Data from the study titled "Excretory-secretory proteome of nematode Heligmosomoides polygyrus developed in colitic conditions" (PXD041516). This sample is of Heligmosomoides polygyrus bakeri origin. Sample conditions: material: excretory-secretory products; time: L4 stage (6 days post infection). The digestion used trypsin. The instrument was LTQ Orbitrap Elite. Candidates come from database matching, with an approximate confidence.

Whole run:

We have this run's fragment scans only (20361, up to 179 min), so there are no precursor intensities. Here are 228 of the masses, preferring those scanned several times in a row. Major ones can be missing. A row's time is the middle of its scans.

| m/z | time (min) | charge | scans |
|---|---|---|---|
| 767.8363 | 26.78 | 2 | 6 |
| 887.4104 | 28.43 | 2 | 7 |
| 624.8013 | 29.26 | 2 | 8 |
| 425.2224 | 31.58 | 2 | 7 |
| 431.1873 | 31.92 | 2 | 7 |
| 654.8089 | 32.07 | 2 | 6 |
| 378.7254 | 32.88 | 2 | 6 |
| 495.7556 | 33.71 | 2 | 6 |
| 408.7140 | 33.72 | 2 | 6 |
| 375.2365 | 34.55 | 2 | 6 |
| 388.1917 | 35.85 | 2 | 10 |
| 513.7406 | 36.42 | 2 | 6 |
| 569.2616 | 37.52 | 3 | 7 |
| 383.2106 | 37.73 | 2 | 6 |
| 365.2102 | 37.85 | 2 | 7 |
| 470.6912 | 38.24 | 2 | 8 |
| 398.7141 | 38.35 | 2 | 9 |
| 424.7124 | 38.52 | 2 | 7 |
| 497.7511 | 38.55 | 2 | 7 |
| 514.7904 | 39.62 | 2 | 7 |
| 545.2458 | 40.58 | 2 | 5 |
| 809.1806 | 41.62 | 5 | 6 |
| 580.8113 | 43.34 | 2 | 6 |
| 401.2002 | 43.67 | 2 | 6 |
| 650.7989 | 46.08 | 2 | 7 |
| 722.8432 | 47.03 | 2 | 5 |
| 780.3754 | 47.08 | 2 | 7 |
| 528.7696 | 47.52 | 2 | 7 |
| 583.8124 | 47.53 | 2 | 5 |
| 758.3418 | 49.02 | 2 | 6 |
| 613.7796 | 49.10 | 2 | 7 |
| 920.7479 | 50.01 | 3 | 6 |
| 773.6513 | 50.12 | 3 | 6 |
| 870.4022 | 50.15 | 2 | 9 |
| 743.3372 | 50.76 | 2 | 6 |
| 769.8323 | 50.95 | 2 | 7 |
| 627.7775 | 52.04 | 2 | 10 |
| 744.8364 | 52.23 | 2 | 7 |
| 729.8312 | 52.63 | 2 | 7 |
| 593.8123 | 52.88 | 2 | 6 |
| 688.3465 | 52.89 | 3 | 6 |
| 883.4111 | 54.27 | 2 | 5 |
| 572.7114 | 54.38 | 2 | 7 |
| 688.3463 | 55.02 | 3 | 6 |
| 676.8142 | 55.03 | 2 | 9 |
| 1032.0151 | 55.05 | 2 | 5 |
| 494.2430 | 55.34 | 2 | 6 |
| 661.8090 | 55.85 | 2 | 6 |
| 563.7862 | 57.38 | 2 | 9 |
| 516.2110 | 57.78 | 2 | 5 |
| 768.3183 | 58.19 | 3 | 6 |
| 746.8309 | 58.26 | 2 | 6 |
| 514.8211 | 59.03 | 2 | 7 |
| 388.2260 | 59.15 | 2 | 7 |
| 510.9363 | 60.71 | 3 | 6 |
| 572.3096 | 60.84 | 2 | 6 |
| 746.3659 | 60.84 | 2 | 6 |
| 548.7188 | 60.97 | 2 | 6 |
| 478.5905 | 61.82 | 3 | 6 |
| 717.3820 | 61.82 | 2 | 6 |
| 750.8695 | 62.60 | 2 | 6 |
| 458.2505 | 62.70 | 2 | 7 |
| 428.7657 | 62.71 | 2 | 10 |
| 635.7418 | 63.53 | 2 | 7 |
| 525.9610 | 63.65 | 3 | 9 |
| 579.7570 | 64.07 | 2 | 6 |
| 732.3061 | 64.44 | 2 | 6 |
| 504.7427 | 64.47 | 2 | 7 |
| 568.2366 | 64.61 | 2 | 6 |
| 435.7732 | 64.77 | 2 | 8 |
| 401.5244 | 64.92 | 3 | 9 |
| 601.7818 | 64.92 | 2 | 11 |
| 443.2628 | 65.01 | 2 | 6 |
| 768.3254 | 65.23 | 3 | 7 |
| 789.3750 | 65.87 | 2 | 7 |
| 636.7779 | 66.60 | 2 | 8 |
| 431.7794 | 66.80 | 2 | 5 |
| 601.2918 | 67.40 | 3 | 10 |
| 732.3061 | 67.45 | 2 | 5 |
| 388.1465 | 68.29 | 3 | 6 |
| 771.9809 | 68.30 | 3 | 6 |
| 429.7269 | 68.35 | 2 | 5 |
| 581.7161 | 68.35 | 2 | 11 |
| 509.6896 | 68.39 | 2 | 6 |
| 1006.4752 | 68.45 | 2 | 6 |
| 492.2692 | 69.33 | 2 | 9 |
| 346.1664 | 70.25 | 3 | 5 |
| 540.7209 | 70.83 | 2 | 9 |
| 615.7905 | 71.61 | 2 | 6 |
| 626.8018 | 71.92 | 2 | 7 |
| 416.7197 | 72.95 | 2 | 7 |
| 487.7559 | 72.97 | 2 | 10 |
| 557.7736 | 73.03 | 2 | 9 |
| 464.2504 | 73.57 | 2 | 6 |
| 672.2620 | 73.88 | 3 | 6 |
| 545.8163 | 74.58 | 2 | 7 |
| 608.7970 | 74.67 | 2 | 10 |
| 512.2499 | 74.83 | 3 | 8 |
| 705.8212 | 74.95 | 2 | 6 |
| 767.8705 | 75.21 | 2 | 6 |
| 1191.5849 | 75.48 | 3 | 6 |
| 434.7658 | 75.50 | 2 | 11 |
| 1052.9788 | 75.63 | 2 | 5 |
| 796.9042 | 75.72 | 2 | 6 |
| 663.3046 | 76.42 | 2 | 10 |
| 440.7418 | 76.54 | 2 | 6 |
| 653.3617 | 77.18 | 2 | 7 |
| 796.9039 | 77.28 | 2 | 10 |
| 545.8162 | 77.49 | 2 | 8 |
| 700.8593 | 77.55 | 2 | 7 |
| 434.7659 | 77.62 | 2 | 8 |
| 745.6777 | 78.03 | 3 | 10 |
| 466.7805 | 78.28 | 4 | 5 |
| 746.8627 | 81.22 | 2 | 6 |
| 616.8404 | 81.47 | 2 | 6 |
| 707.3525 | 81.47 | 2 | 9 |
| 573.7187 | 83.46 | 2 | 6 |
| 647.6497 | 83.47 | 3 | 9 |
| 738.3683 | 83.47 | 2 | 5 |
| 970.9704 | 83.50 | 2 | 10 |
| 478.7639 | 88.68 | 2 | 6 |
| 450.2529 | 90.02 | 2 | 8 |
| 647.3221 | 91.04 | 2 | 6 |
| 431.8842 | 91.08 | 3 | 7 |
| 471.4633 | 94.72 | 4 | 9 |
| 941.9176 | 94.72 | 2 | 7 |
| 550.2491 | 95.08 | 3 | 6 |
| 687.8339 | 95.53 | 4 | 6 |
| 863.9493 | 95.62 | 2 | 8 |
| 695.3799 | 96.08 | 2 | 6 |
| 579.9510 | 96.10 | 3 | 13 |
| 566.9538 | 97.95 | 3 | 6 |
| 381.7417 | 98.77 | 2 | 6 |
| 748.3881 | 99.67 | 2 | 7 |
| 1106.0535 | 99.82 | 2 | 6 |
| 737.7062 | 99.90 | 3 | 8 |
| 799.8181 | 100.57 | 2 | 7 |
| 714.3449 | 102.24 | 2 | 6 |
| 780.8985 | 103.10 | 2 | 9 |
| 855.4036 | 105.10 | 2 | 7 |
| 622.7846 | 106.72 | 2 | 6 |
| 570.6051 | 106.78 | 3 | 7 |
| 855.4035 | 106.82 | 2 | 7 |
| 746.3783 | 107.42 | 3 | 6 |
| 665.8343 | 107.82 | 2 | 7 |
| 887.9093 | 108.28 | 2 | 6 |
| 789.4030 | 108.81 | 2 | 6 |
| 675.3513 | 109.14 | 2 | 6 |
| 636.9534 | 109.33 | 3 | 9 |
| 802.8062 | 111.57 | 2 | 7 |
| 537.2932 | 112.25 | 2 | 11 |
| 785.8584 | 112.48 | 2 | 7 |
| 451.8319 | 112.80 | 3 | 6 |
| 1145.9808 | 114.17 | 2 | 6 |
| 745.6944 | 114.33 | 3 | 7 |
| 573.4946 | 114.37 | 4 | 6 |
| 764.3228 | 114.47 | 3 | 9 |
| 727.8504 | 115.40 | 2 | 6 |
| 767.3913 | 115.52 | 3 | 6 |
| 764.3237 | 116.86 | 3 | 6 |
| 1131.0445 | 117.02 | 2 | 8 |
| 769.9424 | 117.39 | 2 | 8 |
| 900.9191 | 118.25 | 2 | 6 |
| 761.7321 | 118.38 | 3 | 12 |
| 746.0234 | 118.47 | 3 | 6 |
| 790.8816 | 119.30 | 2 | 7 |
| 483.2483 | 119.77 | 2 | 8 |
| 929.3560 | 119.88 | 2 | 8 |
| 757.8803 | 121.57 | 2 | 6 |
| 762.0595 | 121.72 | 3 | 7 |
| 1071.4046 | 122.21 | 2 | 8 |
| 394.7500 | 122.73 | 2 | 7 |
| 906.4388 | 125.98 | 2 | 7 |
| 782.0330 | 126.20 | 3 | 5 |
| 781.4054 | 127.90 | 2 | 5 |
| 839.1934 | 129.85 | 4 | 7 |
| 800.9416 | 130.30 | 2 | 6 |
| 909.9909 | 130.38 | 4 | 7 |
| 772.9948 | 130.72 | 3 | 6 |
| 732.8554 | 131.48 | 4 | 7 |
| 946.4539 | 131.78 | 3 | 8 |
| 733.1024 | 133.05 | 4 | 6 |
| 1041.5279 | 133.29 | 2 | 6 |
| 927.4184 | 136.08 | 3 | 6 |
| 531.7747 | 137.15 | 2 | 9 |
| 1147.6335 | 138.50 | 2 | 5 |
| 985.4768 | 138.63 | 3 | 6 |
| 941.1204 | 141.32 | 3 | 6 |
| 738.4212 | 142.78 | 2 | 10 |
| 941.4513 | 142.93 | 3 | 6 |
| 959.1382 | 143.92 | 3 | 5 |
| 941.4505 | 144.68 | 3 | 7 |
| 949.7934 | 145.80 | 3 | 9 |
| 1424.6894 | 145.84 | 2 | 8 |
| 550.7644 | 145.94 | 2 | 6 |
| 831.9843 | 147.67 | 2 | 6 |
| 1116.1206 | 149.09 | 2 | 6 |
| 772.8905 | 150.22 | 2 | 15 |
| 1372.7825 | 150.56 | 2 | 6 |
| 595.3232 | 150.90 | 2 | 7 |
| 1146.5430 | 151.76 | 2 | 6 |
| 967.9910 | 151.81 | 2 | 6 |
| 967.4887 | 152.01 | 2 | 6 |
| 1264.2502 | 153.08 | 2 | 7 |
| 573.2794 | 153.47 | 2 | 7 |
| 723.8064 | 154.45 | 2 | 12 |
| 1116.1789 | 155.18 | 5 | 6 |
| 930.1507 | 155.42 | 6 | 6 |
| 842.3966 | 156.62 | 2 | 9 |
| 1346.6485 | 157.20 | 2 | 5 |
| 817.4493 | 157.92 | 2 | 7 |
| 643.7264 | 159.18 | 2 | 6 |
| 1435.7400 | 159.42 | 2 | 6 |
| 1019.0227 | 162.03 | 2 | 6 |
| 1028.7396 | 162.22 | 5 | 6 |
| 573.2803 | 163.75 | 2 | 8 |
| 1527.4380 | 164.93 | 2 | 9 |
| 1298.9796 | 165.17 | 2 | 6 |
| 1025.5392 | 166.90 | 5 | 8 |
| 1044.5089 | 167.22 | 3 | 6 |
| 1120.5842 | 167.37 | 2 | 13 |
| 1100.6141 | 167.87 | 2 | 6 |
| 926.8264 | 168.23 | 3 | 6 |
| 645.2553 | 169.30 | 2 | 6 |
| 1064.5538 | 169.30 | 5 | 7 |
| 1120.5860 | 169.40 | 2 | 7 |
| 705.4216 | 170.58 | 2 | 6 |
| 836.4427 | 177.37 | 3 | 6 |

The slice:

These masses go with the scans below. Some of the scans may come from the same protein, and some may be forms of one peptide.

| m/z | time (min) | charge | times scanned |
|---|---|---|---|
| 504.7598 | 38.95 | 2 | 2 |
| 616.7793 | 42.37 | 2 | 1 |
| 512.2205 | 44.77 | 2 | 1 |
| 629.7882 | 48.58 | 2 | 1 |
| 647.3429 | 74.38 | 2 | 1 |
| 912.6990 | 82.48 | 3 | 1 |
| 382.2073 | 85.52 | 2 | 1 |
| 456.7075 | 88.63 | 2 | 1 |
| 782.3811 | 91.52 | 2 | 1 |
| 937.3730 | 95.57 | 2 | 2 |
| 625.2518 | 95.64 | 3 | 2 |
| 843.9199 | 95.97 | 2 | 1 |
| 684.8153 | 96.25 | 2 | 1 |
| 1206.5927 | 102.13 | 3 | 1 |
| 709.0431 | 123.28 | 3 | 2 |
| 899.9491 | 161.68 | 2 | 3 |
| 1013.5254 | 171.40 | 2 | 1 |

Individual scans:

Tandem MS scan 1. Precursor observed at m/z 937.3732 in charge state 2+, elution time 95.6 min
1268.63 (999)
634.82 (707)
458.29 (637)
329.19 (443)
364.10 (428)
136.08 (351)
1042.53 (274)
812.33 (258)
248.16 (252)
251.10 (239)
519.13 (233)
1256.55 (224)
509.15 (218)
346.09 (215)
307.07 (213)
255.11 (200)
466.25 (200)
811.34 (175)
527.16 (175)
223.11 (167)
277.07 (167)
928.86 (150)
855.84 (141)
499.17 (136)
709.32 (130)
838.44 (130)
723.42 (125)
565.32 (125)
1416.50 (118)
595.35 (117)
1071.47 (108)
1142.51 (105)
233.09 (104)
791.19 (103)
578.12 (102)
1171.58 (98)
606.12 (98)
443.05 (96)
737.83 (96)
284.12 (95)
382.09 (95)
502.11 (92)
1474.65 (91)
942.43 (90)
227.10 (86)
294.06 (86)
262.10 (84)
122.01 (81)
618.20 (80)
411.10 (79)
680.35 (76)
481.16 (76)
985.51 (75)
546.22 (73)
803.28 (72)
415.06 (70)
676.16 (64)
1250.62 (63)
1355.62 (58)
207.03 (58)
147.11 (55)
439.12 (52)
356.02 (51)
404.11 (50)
Best match: YSC(+45.99)GC(+45.99)PEGFDQHPITK (confidence 99%)
Identified fragments:
* 1268.63 = y11
* 634.82 = y11 2+
* 458.29 = y4
* 136.08 = imm(Y)
* 1042.53 = y9
* 812.33 = y14 2+
* 251.10 = b2
* 223.11 = a2
* 928.86 = parent-NH3 2+
* 855.84 = y15 2+
* 709.32 = y12 2+
* 838.44 = y7
* 723.42 = y6
* 595.35 = y5
* 233.09 = b2-H2O
* 578.12 = a5
* 1171.58 = y10
* 606.12 = b5
* 443.05 = internal SC(+45.99)GC(+45.99)
* 737.83 = y13 2+
* 284.12 = internal PEG
* 382.09 = b3-H2O
* 1474.65 = y13
* 227.10 = internal PE
* 294.06 = internal SC(+45.99)G
* 985.51 = y8
* 546.22 = internal PEGFD
* 1250.62 = y11-H2O
* 207.03 = internal C(+45.99)G
* 147.11 = y1
* 356.02 = internal C(+45.99)GC(+45.99)

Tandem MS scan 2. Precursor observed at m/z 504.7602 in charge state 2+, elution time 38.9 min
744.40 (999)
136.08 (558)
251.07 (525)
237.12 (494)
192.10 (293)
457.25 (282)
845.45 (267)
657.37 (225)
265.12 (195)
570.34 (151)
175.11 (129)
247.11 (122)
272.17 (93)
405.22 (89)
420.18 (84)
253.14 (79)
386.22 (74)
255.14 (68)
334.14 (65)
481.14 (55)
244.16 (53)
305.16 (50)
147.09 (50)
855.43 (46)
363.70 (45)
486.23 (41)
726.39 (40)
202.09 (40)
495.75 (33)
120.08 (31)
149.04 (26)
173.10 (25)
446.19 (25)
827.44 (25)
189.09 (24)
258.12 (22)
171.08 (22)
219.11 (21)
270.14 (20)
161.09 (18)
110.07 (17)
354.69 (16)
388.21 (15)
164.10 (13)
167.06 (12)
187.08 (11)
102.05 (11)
Best match: YTSSLANPR (confidence 99%)
Identified fragments:
* 744.40 = y7
* 136.08 = imm(Y)
* 237.12 = a2
* 457.25 = y4
* 845.45 = y8
* 657.37 = y6
* 265.12 = b2
* 570.34 = y5
* 247.11 = b2-H2O
* 272.17 = y2
* 386.22 = y3
* 334.14 = b3-H2O
* 363.70 = y7-H2O 2+
* 726.39 = y7-H2O
* 827.44 = y8-H2O
* 189.09 = internal TS
* 161.09 = internal TS-CO

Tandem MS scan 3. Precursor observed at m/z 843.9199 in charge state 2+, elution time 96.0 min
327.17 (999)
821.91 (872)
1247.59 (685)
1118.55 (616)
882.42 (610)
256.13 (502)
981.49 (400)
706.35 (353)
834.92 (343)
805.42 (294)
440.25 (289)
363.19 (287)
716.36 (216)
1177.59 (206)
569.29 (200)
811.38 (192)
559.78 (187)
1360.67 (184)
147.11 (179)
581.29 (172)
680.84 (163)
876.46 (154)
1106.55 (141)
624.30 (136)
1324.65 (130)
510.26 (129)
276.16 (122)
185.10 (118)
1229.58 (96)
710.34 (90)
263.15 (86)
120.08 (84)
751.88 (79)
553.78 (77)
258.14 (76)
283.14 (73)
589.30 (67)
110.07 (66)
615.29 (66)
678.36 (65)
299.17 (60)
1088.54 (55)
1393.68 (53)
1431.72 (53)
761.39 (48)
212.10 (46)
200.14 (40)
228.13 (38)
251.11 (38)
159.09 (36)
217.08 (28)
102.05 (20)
Best match: (+26.02)-TGAAIEHVATEAFSEK (confidence 85%)
Identified fragments:
* 327.17 = b4
* 1247.59 = y11
* 1118.55 = y10
* 882.42 = y8
* 256.13 = b3
* 981.49 = y9
* 706.35 = b7
* 834.92 = parent-H2O 2+
* 805.42 = b8
* 440.25 = b5
* 363.19 = y3
* 716.36 = y13 2+
* 1177.59 = b12
* 569.29 = b6
* 811.38 = y7
* 559.78 = y10 2+
* 1360.67 = y12
* 147.11 = y1
* 581.29 = y5
* 680.84 = y12 2+
* 876.46 = b9
* 1106.55 = b11
* 624.30 = y11 2+
* 1324.65 = b13
* 510.26 = y4
* 276.16 = y2
* 1229.58 = y11-H2O
* 710.34 = y6
* 120.08 = imm(F)
* 751.88 = y14 2+
* 553.78 = b11 2+
* 589.30 = b12 2+
* 110.07 = imm(H)
* 615.29 = y11-H2O 2+
* 678.36 = a7
* 299.17 = a4
* 1088.54 = b11-H2O
* 1393.68 = b14-H2O
* 1431.72 = y13
* 228.13 = a3
* 102.05 = imm(E)

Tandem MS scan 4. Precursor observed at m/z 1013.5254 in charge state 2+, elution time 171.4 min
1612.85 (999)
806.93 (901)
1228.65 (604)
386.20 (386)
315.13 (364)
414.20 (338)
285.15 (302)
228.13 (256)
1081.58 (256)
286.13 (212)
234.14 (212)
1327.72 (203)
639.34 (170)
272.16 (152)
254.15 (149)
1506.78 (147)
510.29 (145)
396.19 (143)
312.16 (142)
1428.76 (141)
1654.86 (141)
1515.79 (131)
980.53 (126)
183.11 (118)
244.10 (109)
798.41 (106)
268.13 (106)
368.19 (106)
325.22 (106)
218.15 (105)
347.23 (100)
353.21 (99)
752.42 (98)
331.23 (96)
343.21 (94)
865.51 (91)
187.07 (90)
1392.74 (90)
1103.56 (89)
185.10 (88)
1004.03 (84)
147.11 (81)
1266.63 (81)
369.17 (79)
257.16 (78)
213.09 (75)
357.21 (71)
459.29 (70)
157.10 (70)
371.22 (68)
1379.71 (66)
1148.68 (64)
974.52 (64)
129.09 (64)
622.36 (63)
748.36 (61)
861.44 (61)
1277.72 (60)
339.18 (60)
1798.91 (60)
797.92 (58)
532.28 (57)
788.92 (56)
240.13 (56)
Best match: GAVGEPSTVFTDLIEYISK (confidence 99%)
Identified fragments:
* 1612.85 = y14
* 806.93 = y14 2+
* 1228.65 = y10
* 386.20 = a5
* 414.20 = b5
* 285.15 = b4
* 228.13 = b3
* 1081.58 = y9
* 234.14 = y2
* 1327.72 = y11
* 639.34 = y5
* 510.29 = y4
* 396.19 = b5-H2O
* 1428.76 = y12
* 1515.79 = y13
* 980.53 = y8
* 347.23 = y3
* 752.42 = y6
* 865.51 = y7
* 187.07 = internal GE
* 147.11 = y1
* 157.10 = internal VG
* 1798.91 = y16
* 797.92 = y14-H2O 2+
* 532.28 = internal PSTVF

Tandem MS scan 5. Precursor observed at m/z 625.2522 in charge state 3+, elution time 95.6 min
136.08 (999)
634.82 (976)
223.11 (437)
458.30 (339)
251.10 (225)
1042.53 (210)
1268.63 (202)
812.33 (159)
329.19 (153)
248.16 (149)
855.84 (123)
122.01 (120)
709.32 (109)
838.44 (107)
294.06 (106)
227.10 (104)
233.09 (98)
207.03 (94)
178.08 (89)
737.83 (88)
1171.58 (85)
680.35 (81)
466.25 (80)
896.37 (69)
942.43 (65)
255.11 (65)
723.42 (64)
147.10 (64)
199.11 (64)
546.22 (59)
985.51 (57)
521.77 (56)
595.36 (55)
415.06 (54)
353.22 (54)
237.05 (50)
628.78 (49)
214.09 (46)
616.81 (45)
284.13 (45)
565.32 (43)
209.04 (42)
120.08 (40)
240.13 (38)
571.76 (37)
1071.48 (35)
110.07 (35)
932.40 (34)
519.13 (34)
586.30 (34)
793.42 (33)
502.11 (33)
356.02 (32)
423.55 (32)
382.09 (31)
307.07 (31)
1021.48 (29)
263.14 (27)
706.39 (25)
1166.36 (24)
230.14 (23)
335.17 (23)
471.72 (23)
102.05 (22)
The same neutral mass as scan 1, in a different charge state and at about the same time. Shared peaks include scan 1's y9, y10, y11, y11 2+, y12 2+, y13 2+, y14 2+ and y15 2+.
Best match: YSC(+45.99)GC(+45.99)PEGFDQHPITK (confidence 99%)
Identified fragments:
* 136.08 = imm(Y)
* 634.82 = y11 2+
* 223.11 = a2
* 458.30 = y4
* 251.10 = b2
* 1042.53 = y9
* 1268.63 = y11
* 812.33 = y14 2+
* 248.16 = y2
* 855.84 = y15 2+
* 709.32 = y12 2+
* 838.44 = y7
* 227.10 = internal PE
* 233.09 = b2-H2O
* 207.03 = internal C(+45.99)G
* 737.83 = y13 2+
* 1171.58 = y10
* 723.42 = y6
* 199.11 = internal PE-CO
* 546.22 = internal PEGFD
* 985.51 = y8
* 521.77 = y9 2+
* 595.36 = y5
* 284.13 = internal PEG
* 120.08 = imm(F)
* 110.07 = imm(H)
* 356.02 = internal C(+45.99)GC(+45.99)
* 382.09 = b3-H2O
* 706.39 = y6-NH3
* 102.05 = imm(E)

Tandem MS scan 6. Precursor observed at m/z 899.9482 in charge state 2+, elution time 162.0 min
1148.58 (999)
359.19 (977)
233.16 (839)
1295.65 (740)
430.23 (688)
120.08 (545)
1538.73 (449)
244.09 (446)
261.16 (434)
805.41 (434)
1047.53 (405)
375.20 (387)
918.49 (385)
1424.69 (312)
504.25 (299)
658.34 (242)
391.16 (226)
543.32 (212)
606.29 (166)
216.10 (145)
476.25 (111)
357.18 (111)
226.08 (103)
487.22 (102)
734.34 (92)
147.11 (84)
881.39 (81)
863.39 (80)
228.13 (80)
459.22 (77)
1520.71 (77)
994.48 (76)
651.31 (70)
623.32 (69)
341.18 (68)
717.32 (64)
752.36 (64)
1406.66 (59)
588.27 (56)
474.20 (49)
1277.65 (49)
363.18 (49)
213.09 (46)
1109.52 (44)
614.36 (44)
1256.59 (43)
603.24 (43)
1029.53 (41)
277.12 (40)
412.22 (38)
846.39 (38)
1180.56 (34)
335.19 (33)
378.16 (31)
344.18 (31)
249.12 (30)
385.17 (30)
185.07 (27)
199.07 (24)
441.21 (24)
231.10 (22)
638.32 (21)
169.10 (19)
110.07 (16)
Best match: FLNEFTELFDIAPDK (confidence 99%)
Identified fragments:
* 1148.58 = y10
* 359.19 = y3
* 233.16 = a2
* 1295.65 = y11
* 430.23 = y4
* 120.08 = imm(F)
* 1538.73 = y13
* 244.09 = internal NE
* 261.16 = b2
* 805.41 = y7
* 1047.53 = y9
* 375.20 = b3
* 918.49 = y8
* 1424.69 = y12
* 504.25 = b4
* 658.34 = y6
* 391.16 = internal NEF
* 543.32 = y5
* 216.10 = internal NE-CO
* 476.25 = a4
* 357.18 = internal LNE
* 226.08 = internal NE-H2O
* 487.22 = b4-NH3
* 147.11 = y1
* 863.39 = b7-H2O
* 228.13 = internal LN
* 651.31 = b5
* 623.32 = a5
* 341.18 = y3-H2O
* 752.36 = b6
* 1277.65 = y11-H2O
* 213.09 = internal PD
* 1256.59 = b10
* 1029.53 = y9-H2O
* 277.12 = internal EF
* 412.22 = y4-H2O
* 378.16 = internal EFT
* 344.18 = internal TEL
* 249.12 = internal FT
* 231.10 = internal TE
* 169.10 = internal AP

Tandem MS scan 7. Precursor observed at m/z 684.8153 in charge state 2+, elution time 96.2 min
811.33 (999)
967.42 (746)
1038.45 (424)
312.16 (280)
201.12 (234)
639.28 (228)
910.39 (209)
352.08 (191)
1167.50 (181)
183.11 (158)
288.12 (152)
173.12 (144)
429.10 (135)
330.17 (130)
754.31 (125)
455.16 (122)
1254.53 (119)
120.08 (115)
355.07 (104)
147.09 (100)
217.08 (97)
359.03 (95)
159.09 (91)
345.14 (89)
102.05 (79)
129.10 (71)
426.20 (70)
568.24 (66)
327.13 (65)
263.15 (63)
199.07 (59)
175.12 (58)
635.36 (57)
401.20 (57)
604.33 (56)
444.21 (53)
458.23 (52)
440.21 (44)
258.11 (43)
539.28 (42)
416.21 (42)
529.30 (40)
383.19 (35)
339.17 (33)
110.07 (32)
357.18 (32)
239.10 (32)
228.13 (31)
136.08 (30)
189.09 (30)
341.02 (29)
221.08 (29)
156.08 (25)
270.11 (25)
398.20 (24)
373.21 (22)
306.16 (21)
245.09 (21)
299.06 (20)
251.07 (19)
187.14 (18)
Best match: LSEAGVGDAIC(+45.99)MR with an M+1 precursor (confidence 90%)
Identified fragments:
* 811.33 = y7
* 967.42 = y9
* 1038.45 = y10
* 312.16 = b3-H2O
* 639.28 = y5
* 910.39 = y8
* 1167.50 = y11
* 288.12 = internal SEA
* 330.17 = b3
* 754.31 = y6
* 455.16 = y3
* 1254.53 = y12
* 217.08 = internal SE
* 345.14 = internal SEAG
* 102.05 = imm(E)
* 568.24 = y4
* 199.07 = internal SE-H2O
* 175.12 = y1
* 401.20 = b4
* 458.23 = b5
* 440.21 = b5-H2O
* 258.11 = internal EAG
* 539.28 = b6-H2O
* 383.19 = b4-H2O
* 228.13 = internal AGV
* 189.09 = internal SE-CO
* 270.11 = internal SEA-H2O
* 373.21 = a4
* 306.16 = y2

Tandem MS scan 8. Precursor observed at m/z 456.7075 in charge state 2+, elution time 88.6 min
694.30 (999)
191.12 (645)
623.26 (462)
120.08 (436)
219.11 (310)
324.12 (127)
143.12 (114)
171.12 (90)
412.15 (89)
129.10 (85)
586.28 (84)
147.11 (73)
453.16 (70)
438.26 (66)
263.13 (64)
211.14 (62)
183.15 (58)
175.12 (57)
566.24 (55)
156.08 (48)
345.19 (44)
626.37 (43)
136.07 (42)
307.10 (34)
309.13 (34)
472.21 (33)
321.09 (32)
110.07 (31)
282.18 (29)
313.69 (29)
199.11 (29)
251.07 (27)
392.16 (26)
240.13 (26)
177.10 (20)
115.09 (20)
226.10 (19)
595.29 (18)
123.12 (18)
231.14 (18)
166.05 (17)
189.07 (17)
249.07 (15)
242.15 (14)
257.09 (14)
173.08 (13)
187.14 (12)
Best match: AFAGLEC(+45.99)R (confidence 98%)
Identified fragments:
* 694.30 = y6
* 191.12 = a2
* 623.26 = y5
* 120.08 = imm(F)
* 219.11 = b2
* 453.16 = y3
* 175.12 = y1
* 566.24 = y4
* 242.15 = internal AGL

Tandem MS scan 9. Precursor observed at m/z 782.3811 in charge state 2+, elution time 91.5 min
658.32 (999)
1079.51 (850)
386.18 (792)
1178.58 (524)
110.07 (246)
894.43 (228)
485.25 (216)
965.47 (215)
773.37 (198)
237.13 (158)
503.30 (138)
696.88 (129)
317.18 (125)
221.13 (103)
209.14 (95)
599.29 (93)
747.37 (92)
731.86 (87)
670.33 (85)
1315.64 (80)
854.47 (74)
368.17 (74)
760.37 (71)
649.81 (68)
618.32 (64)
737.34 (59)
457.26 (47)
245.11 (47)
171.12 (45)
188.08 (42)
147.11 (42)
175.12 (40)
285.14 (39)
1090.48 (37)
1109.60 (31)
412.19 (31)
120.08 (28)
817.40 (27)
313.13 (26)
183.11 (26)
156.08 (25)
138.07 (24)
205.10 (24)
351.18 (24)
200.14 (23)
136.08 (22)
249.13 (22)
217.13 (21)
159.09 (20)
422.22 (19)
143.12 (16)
Best match: TFHVNAFEDLNTR (confidence 99%)
Identified fragments:
* 658.32 = y11 2+
* 1079.51 = y9
* 386.18 = b3
* 1178.58 = y10
* 110.07 = imm(H)
* 894.43 = y7
* 485.25 = b4
* 965.47 = y8
* 773.37 = parent-H2O 2+
* 237.13 = internal HV
* 503.30 = y4
* 221.13 = a2
* 209.14 = internal HV-CO
* 599.29 = b5
* 747.37 = y6
* 731.86 = y12 2+
* 670.33 = b6
* 1315.64 = y11
* 368.17 = b3-H2O
* 649.81 = y11-NH3 2+
* 618.32 = y5
* 457.26 = a4
* 175.12 = y1
* 120.08 = imm(F)
* 817.40 = b7
* 351.18 = internal HVN
* 422.22 = internal HVNA

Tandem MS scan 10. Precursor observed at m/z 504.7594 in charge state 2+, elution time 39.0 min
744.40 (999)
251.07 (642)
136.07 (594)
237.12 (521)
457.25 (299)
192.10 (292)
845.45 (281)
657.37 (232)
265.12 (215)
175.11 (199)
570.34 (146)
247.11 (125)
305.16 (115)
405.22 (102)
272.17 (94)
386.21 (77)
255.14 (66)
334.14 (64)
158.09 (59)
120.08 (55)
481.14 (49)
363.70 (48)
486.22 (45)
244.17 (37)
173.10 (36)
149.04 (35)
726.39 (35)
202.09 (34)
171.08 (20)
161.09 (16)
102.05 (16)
The same precursor as scan 2 and at about the same time. Shared peaks include scan 2's b2, y2, y3, y4, y5, y6, y7 and y8.
Best match: YTSSLANPR (confidence 99%)
Identified fragments:
* 744.40 = y7
* 136.07 = imm(Y)
* 237.12 = a2
* 457.25 = y4
* 845.45 = y8
* 657.37 = y6
* 265.12 = b2
* 570.34 = y5
* 247.11 = b2-H2O
* 272.17 = y2
* 386.21 = y3
* 334.14 = b3-H2O
* 158.09 = y1-NH3
* 363.70 = y7-H2O 2+
* 726.39 = y7-H2O

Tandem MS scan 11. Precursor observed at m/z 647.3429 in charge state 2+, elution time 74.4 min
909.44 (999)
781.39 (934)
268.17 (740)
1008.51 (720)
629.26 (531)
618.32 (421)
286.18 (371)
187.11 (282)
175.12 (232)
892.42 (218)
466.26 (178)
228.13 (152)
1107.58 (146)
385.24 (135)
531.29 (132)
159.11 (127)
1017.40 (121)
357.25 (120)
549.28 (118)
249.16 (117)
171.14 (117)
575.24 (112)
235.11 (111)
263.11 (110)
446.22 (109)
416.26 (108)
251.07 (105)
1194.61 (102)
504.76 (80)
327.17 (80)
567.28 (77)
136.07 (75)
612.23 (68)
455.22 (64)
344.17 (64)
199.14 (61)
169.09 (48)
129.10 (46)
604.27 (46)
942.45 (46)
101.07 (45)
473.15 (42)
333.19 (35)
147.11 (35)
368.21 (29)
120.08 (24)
Best match: VSVVQYSDQIR (confidence 99%)
Identified fragments:
* 909.44 = y7
* 781.39 = y6
* 268.17 = b3-H2O
* 1008.51 = y8
* 618.32 = y5
* 286.18 = b3
* 187.11 = b2
* 175.12 = y1
* 892.42 = y7-NH3
* 228.13 = internal VQ
* 1107.58 = y9
* 385.24 = b4
* 531.29 = y4
* 357.25 = a4
* 446.22 = y7-H2O 2+
* 416.26 = y3
* 1194.61 = y10
* 504.76 = y8 2+
* 136.07 = imm(Y)
* 455.22 = y7 2+

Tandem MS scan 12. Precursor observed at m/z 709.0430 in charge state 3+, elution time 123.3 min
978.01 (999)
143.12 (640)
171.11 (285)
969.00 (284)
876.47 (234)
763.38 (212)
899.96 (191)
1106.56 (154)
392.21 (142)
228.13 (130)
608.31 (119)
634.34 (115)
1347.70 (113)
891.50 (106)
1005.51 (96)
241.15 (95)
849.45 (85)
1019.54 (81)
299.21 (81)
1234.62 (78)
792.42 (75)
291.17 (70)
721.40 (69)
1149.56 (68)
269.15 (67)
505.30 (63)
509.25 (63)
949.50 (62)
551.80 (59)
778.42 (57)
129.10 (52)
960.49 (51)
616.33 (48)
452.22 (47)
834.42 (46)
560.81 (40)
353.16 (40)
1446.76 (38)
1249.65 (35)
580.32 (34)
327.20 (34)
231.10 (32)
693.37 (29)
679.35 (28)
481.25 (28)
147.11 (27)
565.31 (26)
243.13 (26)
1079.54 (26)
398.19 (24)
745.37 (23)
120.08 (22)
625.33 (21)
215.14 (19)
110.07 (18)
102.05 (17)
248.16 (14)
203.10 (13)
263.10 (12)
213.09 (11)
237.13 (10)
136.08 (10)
Best match: AVGVTNHVLQTELEEITGSK (confidence 99%)
Identified fragments:
* 978.01 = y18 2+
* 143.12 = a2
* 171.11 = b2
* 969.00 = y18-H2O 2+
* 876.47 = y8
* 763.38 = y7
* 899.96 = y16 2+
* 1106.56 = y10
* 392.21 = y4
* 228.13 = b3
* 634.34 = y6
* 1347.70 = y12
* 891.50 = b9
* 1005.51 = y9
* 299.21 = a4
* 1234.62 = y11
* 792.42 = y14 2+
* 291.17 = y3
* 505.30 = y5
* 949.50 = y17 2+
* 551.80 = b11-H2O 2+
* 778.42 = b8
* 129.10 = y1-H2O
* 616.33 = y6-H2O
* 452.22 = internal VTNH
* 560.81 = b11 2+
* 353.16 = internal TNH
* 1446.76 = y13
* 1249.65 = b12
* 327.20 = b4
* 231.10 = internal TE
* 679.35 = b7
* 147.11 = y1
* 243.13 = internal EL
* 745.37 = y7-H2O
* 625.33 = b12 2+
* 215.14 = internal IT
* 110.07 = imm(H)
* 203.10 = internal TE-CO
* 213.09 = internal TE-H2O
* 237.13 = internal HV

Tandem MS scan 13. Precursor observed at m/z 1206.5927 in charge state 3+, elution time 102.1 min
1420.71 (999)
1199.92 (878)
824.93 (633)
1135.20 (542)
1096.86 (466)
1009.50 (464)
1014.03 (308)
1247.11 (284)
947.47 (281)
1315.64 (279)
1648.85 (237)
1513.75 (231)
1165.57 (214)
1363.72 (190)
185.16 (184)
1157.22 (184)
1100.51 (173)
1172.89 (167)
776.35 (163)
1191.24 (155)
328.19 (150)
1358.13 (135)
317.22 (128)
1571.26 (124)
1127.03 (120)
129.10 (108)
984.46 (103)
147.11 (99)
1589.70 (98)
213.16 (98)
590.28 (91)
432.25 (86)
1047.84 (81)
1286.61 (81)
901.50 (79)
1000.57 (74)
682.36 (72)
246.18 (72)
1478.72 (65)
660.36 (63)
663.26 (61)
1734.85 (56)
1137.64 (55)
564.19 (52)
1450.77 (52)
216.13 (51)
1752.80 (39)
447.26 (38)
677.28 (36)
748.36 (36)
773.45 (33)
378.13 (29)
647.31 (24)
Best match: VIDFDGEPLHYSTDYSKPTSPEHVQIVEDAVK with an M+2 precursor (confidence 99%)
Identified fragments:
* 1420.71 = y25 2+
* 1199.92 = parent-H2O 3+
* 824.93 = y15 2+
* 1135.20 = y30 3+
* 1096.86 = y29 3+
* 1014.03 = y18 2+
* 1247.11 = y22 2+
* 1315.64 = y23 2+
* 1648.85 = y15
* 1513.75 = y27 2+
* 1165.57 = y21 2+
* 1363.72 = y12
* 185.16 = a2
* 1172.89 = y31 3+
* 776.35 = b7
* 328.19 = b3
* 1358.13 = b24 2+
* 317.22 = y3
* 1571.26 = y28 2+
* 1127.03 = b20 2+
* 129.10 = y1-H2O
* 984.46 = b17 2+
* 147.11 = y1
* 1589.70 = b14
* 213.16 = b2
* 590.28 = b5
* 432.25 = y4
* 1286.61 = b11
* 901.50 = y8
* 1000.57 = y9
* 682.36 = y12 2+
* 246.18 = y2
* 1478.72 = b26 2+
* 660.36 = y6
* 1137.64 = y10
* 216.13 = internal SK
* 1752.80 = b15
* 773.45 = y7
* 378.13 = internal DFD
* 647.31 = b6

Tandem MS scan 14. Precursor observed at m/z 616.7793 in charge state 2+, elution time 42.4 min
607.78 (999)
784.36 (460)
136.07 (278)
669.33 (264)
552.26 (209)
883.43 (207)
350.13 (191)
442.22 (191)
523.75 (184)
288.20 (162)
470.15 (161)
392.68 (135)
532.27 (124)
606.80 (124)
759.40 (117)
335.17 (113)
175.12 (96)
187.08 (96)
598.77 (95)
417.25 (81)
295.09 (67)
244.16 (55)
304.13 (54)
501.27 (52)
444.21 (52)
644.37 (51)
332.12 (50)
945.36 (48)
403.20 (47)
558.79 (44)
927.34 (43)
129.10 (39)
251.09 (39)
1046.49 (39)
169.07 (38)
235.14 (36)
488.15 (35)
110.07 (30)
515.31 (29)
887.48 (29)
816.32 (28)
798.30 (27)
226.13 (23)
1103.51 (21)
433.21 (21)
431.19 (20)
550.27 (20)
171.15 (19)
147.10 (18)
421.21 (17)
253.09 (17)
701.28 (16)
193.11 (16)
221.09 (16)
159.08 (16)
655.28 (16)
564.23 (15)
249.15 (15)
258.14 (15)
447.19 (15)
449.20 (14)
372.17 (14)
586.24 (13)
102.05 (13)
Best match: EGYVDHDELR (confidence 99%)
Identified fragments:
* 607.78 = parent-H2O 2+
* 784.36 = y6
* 136.07 = imm(Y)
* 669.33 = y5
* 552.26 = y9 2+
* 883.43 = y7
* 350.13 = b3
* 442.22 = y7 2+
* 523.75 = y8 2+
* 288.20 = y2
* 392.68 = y6 2+
* 532.27 = y4
* 335.17 = y5 2+
* 175.12 = y1
* 417.25 = y3
* 332.12 = b3-H2O
* 945.36 = b8
* 927.34 = b8-H2O
* 1046.49 = y8
* 110.07 = imm(H)
* 816.32 = b7
* 798.30 = b7-H2O
* 1103.51 = y9
* 433.21 = y7-H2O 2+
* 431.19 = b4-H2O
* 421.21 = a4
* 253.09 = internal DH
* 701.28 = b6
* 221.09 = internal GY
* 159.08 = a2
* 564.23 = b5
* 449.20 = b4
* 102.05 = a1

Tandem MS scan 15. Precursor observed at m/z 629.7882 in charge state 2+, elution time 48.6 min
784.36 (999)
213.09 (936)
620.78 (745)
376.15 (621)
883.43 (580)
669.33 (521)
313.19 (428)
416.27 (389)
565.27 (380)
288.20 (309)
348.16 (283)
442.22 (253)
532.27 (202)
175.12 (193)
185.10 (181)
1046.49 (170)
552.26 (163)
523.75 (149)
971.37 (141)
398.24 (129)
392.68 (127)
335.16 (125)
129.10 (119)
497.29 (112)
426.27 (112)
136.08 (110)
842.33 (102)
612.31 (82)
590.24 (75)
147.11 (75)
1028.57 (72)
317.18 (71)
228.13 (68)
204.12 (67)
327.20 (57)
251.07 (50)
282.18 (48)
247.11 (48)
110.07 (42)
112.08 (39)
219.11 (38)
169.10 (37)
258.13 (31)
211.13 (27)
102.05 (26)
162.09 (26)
Compared with scan 14, the neutral mass is about 26.02 Da heavier. The peaks in common include that scan's y5, y6, y6 2+, y7, y7 2+, y8, y8 2+ and y9 2+. Moved by the same mass: that scan's b3 to 376.15, b5 to 590.24, b7 to 842.33, b8 to 971.37.
Best match: (+26.02)-EGYVDHDELR (confidence 90%)
Identified fragments:
* 784.36 = y6
* 213.09 = b2
* 620.78 = parent-H2O 2+
* 376.15 = b3
* 883.43 = y7
* 669.33 = y5
* 288.20 = y2
* 348.16 = a3
* 442.22 = y7 2+
* 532.27 = y4
* 175.12 = y1
* 1046.49 = y8
* 552.26 = y9 2+
* 523.75 = y8 2+
* 971.37 = b8
* 392.68 = y6 2+
* 136.08 = imm(Y)
* 842.33 = b7
* 590.24 = b5
* 110.07 = imm(H)
* 102.05 = imm(E)

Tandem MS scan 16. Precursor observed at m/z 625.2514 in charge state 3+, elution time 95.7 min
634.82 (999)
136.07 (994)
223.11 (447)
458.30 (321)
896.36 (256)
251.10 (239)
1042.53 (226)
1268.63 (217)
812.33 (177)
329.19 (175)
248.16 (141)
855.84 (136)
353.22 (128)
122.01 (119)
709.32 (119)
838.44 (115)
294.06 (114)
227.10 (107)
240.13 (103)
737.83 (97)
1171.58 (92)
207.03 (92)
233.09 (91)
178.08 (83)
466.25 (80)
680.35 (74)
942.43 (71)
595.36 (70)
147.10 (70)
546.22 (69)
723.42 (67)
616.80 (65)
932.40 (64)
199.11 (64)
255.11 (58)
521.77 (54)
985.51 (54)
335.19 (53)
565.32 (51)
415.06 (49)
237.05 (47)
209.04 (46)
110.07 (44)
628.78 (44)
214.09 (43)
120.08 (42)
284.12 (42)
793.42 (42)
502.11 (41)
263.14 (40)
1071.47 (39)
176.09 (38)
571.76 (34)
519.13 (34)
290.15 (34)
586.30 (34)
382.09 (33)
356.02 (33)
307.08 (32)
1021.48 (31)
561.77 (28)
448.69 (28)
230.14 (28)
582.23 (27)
The same neutral mass as scan 1, at another charge and at about the same time. Shared peaks include scan 1's y9, y10, y11, y11 2+, y12 2+, y13 2+, y14 2+ and y15 2+.
Best match: YSC(+45.99)GC(+45.99)PEGFDQHPITK (confidence 99%)
Identified fragments:
* 634.82 = y11 2+
* 136.07 = imm(Y)
* 223.11 = a2
* 458.30 = y4
* 251.10 = b2
* 1042.53 = y9
* 1268.63 = y11
* 812.33 = y14 2+
* 248.16 = y2
* 855.84 = y15 2+
* 709.32 = y12 2+
* 838.44 = y7
* 227.10 = internal PE
* 737.83 = y13 2+
* 1171.58 = y10
* 233.09 = b2-H2O
* 595.36 = y5
* 546.22 = internal PEGFD
* 723.42 = y6
* 521.77 = y9 2+
* 985.51 = y8
* 110.07 = imm(H)
* 120.08 = imm(F)
* 284.12 = internal PEG
* 382.09 = b3-H2O
* 356.02 = internal C(+45.99)GC(+45.99)

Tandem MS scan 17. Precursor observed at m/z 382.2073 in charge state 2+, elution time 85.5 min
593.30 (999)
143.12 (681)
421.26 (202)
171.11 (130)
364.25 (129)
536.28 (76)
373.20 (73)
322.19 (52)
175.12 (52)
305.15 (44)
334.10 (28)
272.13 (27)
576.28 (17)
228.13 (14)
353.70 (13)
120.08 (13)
Best match: GLGDVFR (confidence 99%)
Identified fragments:
* 593.30 = y5
* 143.12 = a2
* 421.26 = y3
* 171.11 = b2
* 536.28 = y4
* 373.20 = parent-H2O 2+
* 322.19 = y2
* 175.12 = y1
* 576.28 = y5-NH3
* 228.13 = b3
* 353.70 = y6 2+
* 120.08 = imm(F)

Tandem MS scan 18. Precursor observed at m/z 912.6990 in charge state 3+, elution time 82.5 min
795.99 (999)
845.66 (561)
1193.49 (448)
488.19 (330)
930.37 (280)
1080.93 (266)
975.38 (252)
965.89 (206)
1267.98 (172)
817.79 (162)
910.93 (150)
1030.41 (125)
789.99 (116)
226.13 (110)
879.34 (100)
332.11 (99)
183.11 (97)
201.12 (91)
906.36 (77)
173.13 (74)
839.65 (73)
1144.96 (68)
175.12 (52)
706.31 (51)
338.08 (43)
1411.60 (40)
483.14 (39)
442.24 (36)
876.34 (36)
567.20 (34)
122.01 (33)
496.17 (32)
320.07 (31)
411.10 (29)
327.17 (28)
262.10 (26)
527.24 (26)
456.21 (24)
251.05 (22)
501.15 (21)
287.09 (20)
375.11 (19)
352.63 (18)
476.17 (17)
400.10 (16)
Best match: VTC(+45.99)PQTEAPKPSGGPC(+45.99)DPSSHAGC(+45.99)DR with an M+1 precursor (confidence 99%)
Identified fragments:
* 795.99 = y23 3+
* 845.66 = y24 3+
* 1193.49 = y23 2+
* 488.19 = y9 2+
* 930.37 = y18 2+
* 1080.93 = y21 2+
* 975.38 = y9
* 965.89 = y19 2+
* 1267.98 = y24 2+
* 817.79 = y16 2+
* 1030.41 = y20 2+
* 879.34 = y25 3+
* 332.11 = b3-H2O
* 183.11 = b2-H2O
* 201.12 = b2
* 906.36 = parent-H2O 3+
* 173.13 = a2
* 1144.96 = y22 2+
* 175.12 = y1
* 567.20 = y5
* 496.17 = y4
* 327.17 = internal PQT
* 527.24 = internal PQTEA
* 456.21 = internal PQTE
* 251.05 = internal TC(+45.99)
* 375.11 = internal C(+45.99)PQ
* 352.63 = y6 2+
* 476.17 = internal TC(+45.99)PQ

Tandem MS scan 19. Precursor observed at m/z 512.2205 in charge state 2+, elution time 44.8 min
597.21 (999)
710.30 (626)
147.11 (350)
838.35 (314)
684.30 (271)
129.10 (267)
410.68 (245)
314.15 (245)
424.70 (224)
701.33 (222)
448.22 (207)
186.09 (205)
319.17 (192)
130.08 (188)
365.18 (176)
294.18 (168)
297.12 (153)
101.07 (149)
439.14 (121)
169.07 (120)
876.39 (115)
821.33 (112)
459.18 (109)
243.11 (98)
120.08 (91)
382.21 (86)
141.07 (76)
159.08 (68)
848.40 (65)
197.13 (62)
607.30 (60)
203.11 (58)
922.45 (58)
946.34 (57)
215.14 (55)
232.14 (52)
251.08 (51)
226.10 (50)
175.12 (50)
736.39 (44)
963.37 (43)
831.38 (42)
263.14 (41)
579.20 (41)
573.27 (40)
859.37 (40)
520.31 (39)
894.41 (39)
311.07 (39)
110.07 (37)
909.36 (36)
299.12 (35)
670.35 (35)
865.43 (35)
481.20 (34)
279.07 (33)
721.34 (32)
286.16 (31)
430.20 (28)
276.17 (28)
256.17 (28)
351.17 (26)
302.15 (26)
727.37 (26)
Best match: ANQLC(+45.99)ESGR (confidence 99%)
Identified fragments:
* 597.21 = y5
* 710.30 = y6
* 838.35 = y7
* 410.68 = y7-H2O 2+
* 314.15 = b3
* 448.22 = y4
* 186.09 = b2
* 319.17 = y3
* 297.12 = b3-NH3
* 101.07 = imm(Q)
* 821.33 = y7-NH3
* 232.14 = y2
* 175.12 = y1
* 579.20 = y5-H2O
* 430.20 = y4-H2O
* 302.15 = y3-NH3

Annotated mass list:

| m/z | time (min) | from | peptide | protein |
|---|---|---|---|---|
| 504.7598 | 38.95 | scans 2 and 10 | YTSSLANPR | VWFA domain-containing protein (A0A183FQQ6) |
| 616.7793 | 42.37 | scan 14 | EGYVDHDELR | VWFA domain-containing protein (A0A183FQQ6) |
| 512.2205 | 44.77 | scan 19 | ANQLC(+45.99)ESGR | VWFA domain-containing protein (A0A183FQQ6) |
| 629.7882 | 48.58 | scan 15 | (+26.02)-EGYVDHDELR | VWFA domain-containing protein (A0A183FQQ6) |
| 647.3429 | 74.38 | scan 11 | VSVVQYSDQIR | VWFA domain-containing protein (A0A183FQQ6) |
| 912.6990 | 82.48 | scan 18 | VTC(+45.99)PQTEAPKPSGGPC(+45.99)DPSSHAGC(+45.99)DR with an M+1 precursor | VWFA domain-containing protein (A0A183FQQ6) |
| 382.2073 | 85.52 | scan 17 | GLGDVFR | VWFA domain-containing protein (A0A183FQQ6) |
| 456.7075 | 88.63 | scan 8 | AFAGLEC(+45.99)R | VWFA domain-containing protein (A0A183FQQ6) |
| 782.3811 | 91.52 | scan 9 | TFHVNAFEDLNTR | VWFA domain-containing protein (A0A183FQQ6) |
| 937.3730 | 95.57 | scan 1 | YSC(+45.99)GC(+45.99)PEGFDQHPITK | VWFA domain-containing protein (A0A183FQQ6) |
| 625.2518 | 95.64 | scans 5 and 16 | YSC(+45.99)GC(+45.99)PEGFDQHPITK | VWFA domain-containing protein (A0A183FQQ6) |
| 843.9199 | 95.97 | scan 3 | (+26.02)-TGAAIEHVATEAFSEK | VWFA domain-containing protein (A0A183FQQ6) |
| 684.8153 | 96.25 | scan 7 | LSEAGVGDAIC(+45.99)MR with an M+1 precursor | VWFA domain-containing protein (A0A183FQQ6) |
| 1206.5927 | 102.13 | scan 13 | VIDFDGEPLHYSTDYSKPTSPEHVQIVEDAVK with an M+2 precursor | VWFA domain-containing protein (A0A183FQQ6) |
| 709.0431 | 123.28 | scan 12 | AVGVTNHVLQTELEEITGSK | VWFA domain-containing protein (A0A183FQQ6) |
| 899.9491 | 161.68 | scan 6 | FLNEFTELFDIAPDK | VWFA domain-containing protein (A0A183FQQ6) |
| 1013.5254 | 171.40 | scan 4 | GAVGEPSTVFTDLIEYISK | VWFA domain-containing protein (A0A183FQQ6) |

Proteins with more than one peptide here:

- Scans 1, 2, 3, 4, 5, 6, 7, 8, 9, 10, 11, 12, 13, 14, 15, 16, 17, 18 and 19: 15 peptides of VWFA domain-containing protein (A0A183FQQ6). These scans cover residues 177-191, 194-204, 234-249, 291-310, 313-325, 333-358, 371-386, 631-638, 663-672, 681-689, 1041-1079, 1232-1240, 1320-1338 and 1533-1545 of its 1786 residues.